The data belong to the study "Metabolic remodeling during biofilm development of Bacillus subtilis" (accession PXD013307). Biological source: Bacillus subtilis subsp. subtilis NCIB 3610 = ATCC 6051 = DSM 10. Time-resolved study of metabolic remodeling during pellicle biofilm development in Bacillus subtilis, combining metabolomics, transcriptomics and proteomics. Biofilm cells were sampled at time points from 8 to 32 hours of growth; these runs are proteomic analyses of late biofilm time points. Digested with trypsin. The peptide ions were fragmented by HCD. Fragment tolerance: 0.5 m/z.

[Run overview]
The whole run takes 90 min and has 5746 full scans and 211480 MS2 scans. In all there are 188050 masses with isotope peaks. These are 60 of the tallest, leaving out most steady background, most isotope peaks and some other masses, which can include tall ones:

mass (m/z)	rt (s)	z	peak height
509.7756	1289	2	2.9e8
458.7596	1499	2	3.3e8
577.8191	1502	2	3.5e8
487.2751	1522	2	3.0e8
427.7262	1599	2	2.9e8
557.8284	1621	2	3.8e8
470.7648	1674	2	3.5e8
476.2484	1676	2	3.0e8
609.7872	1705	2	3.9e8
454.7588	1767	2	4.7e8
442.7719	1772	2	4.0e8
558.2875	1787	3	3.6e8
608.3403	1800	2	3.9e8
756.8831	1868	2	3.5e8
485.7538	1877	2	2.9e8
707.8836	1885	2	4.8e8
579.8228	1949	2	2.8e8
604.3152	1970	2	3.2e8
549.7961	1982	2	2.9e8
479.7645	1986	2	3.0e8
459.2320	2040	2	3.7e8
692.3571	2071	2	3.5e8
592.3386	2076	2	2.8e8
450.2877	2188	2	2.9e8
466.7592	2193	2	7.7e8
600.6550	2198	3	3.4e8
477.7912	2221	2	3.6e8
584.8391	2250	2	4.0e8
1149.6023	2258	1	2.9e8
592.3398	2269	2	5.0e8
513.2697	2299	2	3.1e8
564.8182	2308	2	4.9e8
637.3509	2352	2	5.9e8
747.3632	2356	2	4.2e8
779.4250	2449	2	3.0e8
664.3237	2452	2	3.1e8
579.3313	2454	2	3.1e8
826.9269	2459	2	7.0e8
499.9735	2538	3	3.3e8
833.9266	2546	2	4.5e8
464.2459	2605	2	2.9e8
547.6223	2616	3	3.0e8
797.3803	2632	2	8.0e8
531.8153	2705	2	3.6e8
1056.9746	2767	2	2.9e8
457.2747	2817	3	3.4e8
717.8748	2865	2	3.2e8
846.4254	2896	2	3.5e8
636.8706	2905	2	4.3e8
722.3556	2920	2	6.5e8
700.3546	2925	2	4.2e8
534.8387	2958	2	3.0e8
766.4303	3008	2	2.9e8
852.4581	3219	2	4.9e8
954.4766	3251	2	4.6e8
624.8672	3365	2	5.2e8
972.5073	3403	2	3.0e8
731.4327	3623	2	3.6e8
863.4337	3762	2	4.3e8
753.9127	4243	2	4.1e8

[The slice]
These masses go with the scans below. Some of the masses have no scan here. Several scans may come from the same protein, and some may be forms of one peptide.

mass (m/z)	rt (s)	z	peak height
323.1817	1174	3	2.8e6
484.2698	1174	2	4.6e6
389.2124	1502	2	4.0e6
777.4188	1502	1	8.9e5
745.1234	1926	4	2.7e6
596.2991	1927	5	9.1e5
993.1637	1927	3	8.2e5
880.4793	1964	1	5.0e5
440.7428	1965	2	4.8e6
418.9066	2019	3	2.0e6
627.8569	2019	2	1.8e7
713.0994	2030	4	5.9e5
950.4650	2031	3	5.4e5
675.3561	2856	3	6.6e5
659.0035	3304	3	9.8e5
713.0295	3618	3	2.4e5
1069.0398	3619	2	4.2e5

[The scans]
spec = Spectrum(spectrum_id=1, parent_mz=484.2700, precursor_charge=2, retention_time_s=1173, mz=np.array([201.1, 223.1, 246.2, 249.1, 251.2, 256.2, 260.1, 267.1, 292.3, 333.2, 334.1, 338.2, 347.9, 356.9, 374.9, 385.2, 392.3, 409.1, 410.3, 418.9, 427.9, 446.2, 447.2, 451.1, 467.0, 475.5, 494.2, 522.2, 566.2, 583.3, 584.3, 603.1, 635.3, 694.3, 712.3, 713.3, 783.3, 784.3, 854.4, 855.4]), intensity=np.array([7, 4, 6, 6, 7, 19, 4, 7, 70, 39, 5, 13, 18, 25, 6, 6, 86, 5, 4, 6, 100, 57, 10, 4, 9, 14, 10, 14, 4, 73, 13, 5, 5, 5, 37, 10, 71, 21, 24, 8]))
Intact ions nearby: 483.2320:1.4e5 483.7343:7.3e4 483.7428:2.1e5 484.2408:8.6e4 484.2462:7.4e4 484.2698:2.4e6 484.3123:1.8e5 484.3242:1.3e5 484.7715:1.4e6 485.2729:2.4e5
Match: LAAEHLSAR (99%)
Protein: Probable phosphate butyryltransferase (yqiS, P54530)
Peaks accounted for: {"246.2": "y2", "256.2": "b3", "292.3": "y5^2", "333.2": "y3", "356.9": "y6^2", "385.2": "b4", "392.3": "y7^2", "427.9": "y8^2", "446.2": "y4", "447.2": "y4 13C", "475.5": "precursor-H2O^2", "494.2": "a5", "522.2": "b5", "566.2": "y5-NH3", "583.3": "y5", "584.3": "y5 13C", "635.3": "b6", "712.3": "y6", "713.3": "y6 13C", "783.3": "y7", "784.3": "y7 13C", "854.4": "y8", "855.4": "y8 13C"}

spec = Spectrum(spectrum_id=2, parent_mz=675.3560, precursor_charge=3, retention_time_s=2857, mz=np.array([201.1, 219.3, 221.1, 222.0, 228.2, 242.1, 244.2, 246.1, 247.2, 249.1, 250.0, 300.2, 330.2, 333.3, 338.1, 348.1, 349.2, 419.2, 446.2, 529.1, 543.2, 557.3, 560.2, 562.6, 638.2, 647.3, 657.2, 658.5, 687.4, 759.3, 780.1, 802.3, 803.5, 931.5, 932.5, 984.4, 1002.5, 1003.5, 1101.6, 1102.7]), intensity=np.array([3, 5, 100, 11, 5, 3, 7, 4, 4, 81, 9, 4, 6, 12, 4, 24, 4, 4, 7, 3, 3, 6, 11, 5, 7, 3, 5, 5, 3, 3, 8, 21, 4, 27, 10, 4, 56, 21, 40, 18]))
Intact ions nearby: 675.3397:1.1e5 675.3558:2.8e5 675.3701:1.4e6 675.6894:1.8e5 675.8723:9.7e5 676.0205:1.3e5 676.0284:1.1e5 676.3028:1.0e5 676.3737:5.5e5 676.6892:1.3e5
Match: [Gln->pyro-Glu]-QILQNAVHVAHAVGNNMPK (90%)
Protein: Probable phosphate butyryltransferase (yqiS, P54530)
Peaks accounted for: {"244.2": "y2", "338.1": "b3", "638.2": "y12^2", "687.4": "y13^2", "780.1": "y15^2"}

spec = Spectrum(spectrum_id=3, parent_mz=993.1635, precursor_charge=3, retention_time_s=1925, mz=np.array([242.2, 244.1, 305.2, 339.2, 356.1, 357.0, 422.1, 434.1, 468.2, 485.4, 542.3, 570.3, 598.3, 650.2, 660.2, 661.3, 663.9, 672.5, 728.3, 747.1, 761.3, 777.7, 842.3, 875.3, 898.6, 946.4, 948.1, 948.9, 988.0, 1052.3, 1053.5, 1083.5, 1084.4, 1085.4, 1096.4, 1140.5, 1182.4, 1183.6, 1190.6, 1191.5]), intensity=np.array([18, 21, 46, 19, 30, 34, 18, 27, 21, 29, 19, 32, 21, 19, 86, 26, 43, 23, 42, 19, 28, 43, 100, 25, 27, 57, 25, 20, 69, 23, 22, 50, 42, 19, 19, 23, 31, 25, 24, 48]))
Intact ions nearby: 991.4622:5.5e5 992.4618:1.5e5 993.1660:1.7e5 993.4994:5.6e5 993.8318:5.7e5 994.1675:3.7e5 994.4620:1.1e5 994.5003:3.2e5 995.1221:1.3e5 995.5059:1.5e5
Match: KLNELTSSMQGHQVEIVHANTPEESAK (99%)
Protein: Probable phosphate butyryltransferase (yqiS, P54530)
Peaks accounted for: {"242.2": "b2", "305.2": "y3", "339.2": "b3-NH3", "356.1": "b3", "434.1": "y4", "468.2": "b4-NH3", "542.3": "y10^2", "570.3": "a5", "598.3": "b5", "660.2": "y6", "661.3": "y6 13C", "663.9": "b12^2", "728.3": "b13^2", "761.3": "y7", "777.7": "b14^2", "842.3": "b15^2", "875.3": "y8", "898.6": "b16^2", "946.4": "y9", "948.1": "b17^2", "988.0": "y18^2", "1083.5": "y10", "1084.4": "y10 13C", "1096.4": "y20^2", "1140.5": "y21^2", "1182.4": "y11", "1183.6": "y11 13C", "1190.6": "y22^2"}

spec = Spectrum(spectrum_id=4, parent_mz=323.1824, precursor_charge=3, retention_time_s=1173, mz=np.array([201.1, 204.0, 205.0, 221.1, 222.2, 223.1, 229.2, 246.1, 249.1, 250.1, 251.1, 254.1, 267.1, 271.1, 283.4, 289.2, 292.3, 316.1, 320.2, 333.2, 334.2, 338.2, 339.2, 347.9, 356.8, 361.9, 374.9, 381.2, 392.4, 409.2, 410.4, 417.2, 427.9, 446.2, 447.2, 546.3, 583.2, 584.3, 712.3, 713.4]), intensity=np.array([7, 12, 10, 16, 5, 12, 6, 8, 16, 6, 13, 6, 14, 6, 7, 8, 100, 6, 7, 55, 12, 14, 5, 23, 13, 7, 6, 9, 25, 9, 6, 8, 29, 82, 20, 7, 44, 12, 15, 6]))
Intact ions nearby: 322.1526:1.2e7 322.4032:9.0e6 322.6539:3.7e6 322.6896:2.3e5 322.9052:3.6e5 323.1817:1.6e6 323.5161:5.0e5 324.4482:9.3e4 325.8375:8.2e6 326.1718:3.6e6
Same neutral mass as scan 1, in a different charge state and at about the same time. Recurring here: scan 1's y3, y4, y5, y5^2, y6, y6^2, y7^2 and y8^2.
Match: LAAEHLSAR (99%)
Protein: Probable phosphate butyryltransferase (yqiS, P54530)
Peaks accounted for: {"246.1": "y2", "292.3": "y5^2", "316.1": "y3-NH3", "333.2": "y3", "347.9": "y6-H2O^2", "356.8": "y6^2", "392.4": "y7^2", "427.9": "y8^2", "446.2": "y4", "447.2": "y4 13C", "583.2": "y5", "584.3": "y5 13C", "712.3": "y6", "713.4": "y6 13C"}

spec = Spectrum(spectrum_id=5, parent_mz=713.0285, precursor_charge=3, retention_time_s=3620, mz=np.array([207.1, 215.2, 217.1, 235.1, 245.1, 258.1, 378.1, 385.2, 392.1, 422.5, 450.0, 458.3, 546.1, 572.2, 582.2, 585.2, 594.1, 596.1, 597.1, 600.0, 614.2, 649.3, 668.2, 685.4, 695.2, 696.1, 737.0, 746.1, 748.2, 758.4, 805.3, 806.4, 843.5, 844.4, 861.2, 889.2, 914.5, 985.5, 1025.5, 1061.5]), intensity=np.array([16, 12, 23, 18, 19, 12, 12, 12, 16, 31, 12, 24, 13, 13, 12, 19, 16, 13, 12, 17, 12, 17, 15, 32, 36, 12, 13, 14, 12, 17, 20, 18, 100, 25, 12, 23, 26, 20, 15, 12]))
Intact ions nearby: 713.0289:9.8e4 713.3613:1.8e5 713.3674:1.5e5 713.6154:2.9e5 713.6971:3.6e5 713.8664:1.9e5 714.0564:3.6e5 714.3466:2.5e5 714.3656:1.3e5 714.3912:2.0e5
Match: LMFVTDSAMNIAPSLEELR (90%)
Protein: Probable phosphate butyryltransferase (yqiS, P54530)
Peaks accounted for: {"217.1": "a2", "245.1": "b2", "392.1": "b3", "422.5": "y7^2", "546.1": "y4", "843.5": "y7", "844.4": "y7 13C", "861.2": "b16^2", "914.5": "y8"}

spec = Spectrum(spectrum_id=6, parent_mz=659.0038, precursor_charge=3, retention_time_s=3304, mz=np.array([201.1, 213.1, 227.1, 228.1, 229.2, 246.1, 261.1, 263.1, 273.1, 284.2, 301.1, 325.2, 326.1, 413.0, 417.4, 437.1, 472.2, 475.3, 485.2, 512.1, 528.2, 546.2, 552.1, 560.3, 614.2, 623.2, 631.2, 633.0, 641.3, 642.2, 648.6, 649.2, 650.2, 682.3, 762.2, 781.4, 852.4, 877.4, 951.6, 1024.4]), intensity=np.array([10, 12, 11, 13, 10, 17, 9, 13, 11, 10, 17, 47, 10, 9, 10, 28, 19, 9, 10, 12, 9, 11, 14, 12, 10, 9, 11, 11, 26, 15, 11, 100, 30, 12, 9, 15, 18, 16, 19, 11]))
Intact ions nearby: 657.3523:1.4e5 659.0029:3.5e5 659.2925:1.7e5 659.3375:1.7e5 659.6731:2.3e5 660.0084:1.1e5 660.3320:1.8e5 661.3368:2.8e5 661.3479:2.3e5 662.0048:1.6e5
Match: SASVLSHVAVFDIPDFDR (99%)
Protein: Probable phosphate butyryltransferase (yqiS, P54530)
Peaks accounted for: {"228.1": "b3-H2O", "246.1": "b3", "273.1": "y2-NH3 or b6^2", "325.2": "y5^2", "437.1": "y3", "552.1": "y4", "631.2": "y5-H2O", "649.2": "y5", "650.2": "y5 13C", "682.3": "b7", "762.2": "y6", "781.4": "b8", "852.4": "b9", "877.4": "y7", "951.6": "b10", "1024.4": "y8"}

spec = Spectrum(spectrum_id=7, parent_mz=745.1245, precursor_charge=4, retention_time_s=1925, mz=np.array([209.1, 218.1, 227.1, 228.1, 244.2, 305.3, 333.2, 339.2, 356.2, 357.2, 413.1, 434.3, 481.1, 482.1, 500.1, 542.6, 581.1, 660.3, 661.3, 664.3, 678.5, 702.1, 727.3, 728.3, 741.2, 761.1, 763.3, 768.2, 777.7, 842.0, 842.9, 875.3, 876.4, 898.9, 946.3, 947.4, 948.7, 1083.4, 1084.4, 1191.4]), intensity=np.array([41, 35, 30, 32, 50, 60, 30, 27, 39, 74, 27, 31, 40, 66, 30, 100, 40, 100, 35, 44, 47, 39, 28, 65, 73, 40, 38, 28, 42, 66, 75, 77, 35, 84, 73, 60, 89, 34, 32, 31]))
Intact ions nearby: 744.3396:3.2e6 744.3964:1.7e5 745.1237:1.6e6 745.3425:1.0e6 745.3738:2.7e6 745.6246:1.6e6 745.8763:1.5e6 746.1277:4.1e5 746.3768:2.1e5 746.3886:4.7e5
The same neutral mass as scan 3, in a different charge state and at about the same time. Shared peaks include scan 3's b16^2, y3, y4, y6, y7, y8, y9 and y10.
Match: KLNELTSSMQGHQVEIVHANTPEESAK (99%)
Protein: Probable phosphate butyryltransferase (yqiS, P54530)
Peaks accounted for: {"218.1": "y2", "305.3": "y3", "339.2": "b3-NH3", "356.2": "b3", "434.3": "y4", "660.3": "y6", "661.3": "y6 13C", "728.3": "b13^2", "761.1": "y7", "777.7": "b14^2", "842.0": "b15^2", "875.3": "y8", "876.4": "y8 13C", "898.9": "b16^2", "946.3": "y9", "1083.4": "y10"}

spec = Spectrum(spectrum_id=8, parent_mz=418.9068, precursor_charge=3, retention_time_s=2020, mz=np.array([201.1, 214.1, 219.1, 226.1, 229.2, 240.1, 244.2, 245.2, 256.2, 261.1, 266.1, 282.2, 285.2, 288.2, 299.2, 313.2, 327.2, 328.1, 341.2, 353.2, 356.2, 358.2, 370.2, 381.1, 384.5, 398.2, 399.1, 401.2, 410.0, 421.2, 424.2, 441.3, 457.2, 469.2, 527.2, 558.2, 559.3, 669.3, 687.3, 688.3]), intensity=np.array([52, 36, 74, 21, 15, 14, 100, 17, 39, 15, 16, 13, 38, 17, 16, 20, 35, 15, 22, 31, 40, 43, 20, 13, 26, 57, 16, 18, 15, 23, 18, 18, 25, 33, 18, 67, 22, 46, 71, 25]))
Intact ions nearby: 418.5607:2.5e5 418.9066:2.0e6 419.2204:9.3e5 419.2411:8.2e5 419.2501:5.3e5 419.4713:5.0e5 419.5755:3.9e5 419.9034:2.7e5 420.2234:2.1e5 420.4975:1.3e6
Match: AAALAAVETVNPK (99%)
Protein: Probable phosphate butyryltransferase (yqiS, P54530)
Peaks accounted for: {"214.1": "b3", "226.1": "y2-H2O or b6-H2O^2", "229.2": "y4^2", "244.2": "y2", "285.2": "b7^2", "327.2": "b4", "358.2": "y3", "370.2": "a5", "398.2": "b5", "399.1": "b5 13C", "457.2": "y4", "469.2": "b6", "558.2": "y5", "559.3": "y5 13C", "687.3": "y6", "688.3": "y6 13C"}

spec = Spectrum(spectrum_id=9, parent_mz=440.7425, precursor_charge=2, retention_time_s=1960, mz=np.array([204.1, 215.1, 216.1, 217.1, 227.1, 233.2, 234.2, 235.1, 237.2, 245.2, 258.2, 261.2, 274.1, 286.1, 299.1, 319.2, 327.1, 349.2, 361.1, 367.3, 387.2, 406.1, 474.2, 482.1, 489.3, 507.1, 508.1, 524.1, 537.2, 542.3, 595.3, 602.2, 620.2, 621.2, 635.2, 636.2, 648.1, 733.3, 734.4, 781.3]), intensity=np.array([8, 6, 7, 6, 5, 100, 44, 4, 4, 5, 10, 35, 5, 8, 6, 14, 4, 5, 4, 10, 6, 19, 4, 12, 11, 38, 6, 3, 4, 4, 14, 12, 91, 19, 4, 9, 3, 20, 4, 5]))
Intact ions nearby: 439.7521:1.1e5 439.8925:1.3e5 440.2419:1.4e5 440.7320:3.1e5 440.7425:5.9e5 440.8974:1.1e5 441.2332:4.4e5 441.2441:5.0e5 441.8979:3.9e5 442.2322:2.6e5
Match: FLLTGDSK (99%)
Protein: Probable phosphate butyryltransferase (yqiS, P54530)
Peaks accounted for: {"216.1": "y2-H2O", "233.2": "a2", "261.2": "b2", "349.2": "y3", "367.3": "y7^2", "406.1": "y4", "507.1": "y5", "508.1": "y5 13C", "602.2": "y6-H2O", "620.2": "y6", "621.2": "y6 13C", "733.3": "y7"}

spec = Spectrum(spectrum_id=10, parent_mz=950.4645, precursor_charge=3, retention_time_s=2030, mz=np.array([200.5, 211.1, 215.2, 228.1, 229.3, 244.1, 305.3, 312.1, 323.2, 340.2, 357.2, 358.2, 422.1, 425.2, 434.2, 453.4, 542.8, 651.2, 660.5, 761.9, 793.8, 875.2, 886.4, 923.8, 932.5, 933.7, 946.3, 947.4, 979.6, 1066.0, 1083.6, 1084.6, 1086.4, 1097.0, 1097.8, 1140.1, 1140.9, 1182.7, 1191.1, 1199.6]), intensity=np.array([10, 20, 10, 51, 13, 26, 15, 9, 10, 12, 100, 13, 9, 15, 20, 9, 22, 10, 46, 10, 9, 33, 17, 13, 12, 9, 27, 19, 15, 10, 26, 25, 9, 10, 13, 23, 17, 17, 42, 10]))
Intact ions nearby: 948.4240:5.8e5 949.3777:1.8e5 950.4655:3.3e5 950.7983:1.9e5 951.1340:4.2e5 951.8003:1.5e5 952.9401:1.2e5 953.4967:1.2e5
Compared with scan 3, this peptide measures about 128.10 Da lighter. Recurring here: scan 3's y3, y4, y6, y9, y10, y11, y21^2 and y22^2. Shifted by that mass, divided by the ion's charge: that scan's b3 to 228.1 (b2 here), y18^2 to 923.8 (y17^2 here).
Match: LNELTSSMQGHQVEIVHANTPEESAK (99%)
Protein: Probable phosphate butyryltransferase (yqiS, P54530)
Peaks accounted for: {"211.1": "b2-NH3", "228.1": "b2", "305.3": "y3", "340.2": "b3-NH3", "357.2": "b3", "358.2": "b3 13C", "434.2": "y4", "660.5": "y6", "923.8": "y17^2", "946.3": "y9", "947.4": "y9 13C", "1083.6": "y10", "1140.1": "y21^2", "1182.7": "y11", "1191.1": "y22^2", "1199.6": "b22-H2O^2"}

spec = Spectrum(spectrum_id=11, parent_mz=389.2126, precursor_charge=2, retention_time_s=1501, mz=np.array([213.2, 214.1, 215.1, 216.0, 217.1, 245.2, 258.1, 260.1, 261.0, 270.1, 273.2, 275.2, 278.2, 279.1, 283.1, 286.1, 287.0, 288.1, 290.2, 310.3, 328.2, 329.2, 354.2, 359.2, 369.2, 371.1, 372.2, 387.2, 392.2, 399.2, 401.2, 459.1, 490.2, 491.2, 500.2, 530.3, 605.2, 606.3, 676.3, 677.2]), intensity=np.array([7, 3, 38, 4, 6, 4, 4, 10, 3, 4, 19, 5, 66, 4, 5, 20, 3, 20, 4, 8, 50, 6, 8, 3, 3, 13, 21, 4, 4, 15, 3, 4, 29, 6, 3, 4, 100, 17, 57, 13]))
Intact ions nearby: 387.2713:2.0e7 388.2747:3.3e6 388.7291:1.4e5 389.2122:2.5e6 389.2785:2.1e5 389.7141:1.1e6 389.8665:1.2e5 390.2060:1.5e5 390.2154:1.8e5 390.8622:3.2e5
Match: TADVLMK (85%)
Protein: Probable phosphate butyryltransferase (yqiS, P54530)
Peaks accounted for: {"260.1": "a3 or y2-H2O", "270.1": "b3-H2O", "278.2": "y2", "288.1": "b3", "369.2": "b4-H2O", "387.2": "b4", "490.2": "y4", "491.2": "y4 13C", "500.2": "b5", "605.2": "y5", "606.3": "y5 13C", "676.3": "y6", "677.2": "y6 13C"}

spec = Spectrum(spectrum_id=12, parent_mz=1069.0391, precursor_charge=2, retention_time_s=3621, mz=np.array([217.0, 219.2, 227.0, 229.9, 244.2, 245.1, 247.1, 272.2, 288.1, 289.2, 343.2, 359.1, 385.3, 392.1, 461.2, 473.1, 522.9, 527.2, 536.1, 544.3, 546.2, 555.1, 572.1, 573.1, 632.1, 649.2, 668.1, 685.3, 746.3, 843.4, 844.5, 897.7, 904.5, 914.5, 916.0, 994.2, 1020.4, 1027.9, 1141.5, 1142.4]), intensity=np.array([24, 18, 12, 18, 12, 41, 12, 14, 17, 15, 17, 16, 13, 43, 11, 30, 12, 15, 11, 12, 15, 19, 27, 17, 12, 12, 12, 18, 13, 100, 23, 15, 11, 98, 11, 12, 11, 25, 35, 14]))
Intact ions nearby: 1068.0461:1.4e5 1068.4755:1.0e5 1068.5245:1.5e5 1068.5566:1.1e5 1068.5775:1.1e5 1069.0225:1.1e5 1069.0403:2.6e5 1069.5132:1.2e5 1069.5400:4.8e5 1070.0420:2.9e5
Same neutral mass as scan 5, at another charge and at about the same time. Shared peaks include that scan's b2, b3, y4, y7 and y8.
Match: LMFVTDSAMNIAPSLEELR (99%)
Protein: Probable phosphate butyryltransferase (yqiS, P54530)
Peaks accounted for: {"217.0": "a2", "227.0": "b2-H2O", "245.1": "b2", "288.1": "y2", "392.1": "b3", "473.1": "b4-H2O", "546.2": "y4", "746.3": "y6", "843.4": "y7", "844.5": "y7 13C", "914.5": "y8", "1141.5": "y10", "1142.4": "y10 13C"}

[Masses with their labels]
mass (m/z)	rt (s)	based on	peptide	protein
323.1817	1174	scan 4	LAAEHLSAR	yqiS
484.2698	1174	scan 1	LAAEHLSAR	yqiS
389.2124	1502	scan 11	TADVLMK	yqiS
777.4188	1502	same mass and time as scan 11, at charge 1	TADVLMK	yqiS
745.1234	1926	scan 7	KLNELTSSMQGHQVEIVHANTPEESAK	yqiS
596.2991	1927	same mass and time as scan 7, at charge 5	KLNELTSSMQGHQVEIVHANTPEESAK	yqiS
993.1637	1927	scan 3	KLNELTSSMQGHQVEIVHANTPEESAK	yqiS
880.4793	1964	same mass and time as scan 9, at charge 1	FLLTGDSK	yqiS
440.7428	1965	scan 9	FLLTGDSK	yqiS
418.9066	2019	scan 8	AAALAAVETVNPK	yqiS
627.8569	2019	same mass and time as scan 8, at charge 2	AAALAAVETVNPK	yqiS
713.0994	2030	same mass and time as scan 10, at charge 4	LNELTSSMQGHQVEIVHANTPEESAK	yqiS
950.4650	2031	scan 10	LNELTSSMQGHQVEIVHANTPEESAK	yqiS
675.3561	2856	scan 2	[Gln->pyro-Glu]-QILQNAVHVAHAVGNNMPK	yqiS
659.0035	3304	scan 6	SASVLSHVAVFDIPDFDR	yqiS
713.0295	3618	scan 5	LMFVTDSAMNIAPSLEELR	yqiS
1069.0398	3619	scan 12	LMFVTDSAMNIAPSLEELR	yqiS

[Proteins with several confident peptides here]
- Scans 1, 2, 3, 4, 5, 6, 7, 8, 9, 10, 11 and 12: 9 peptides of Probable phosphate butyryltransferase (yqiS, P54530). These scans cover residues 34-77, 87-93 and 114-182 of its 299 residues.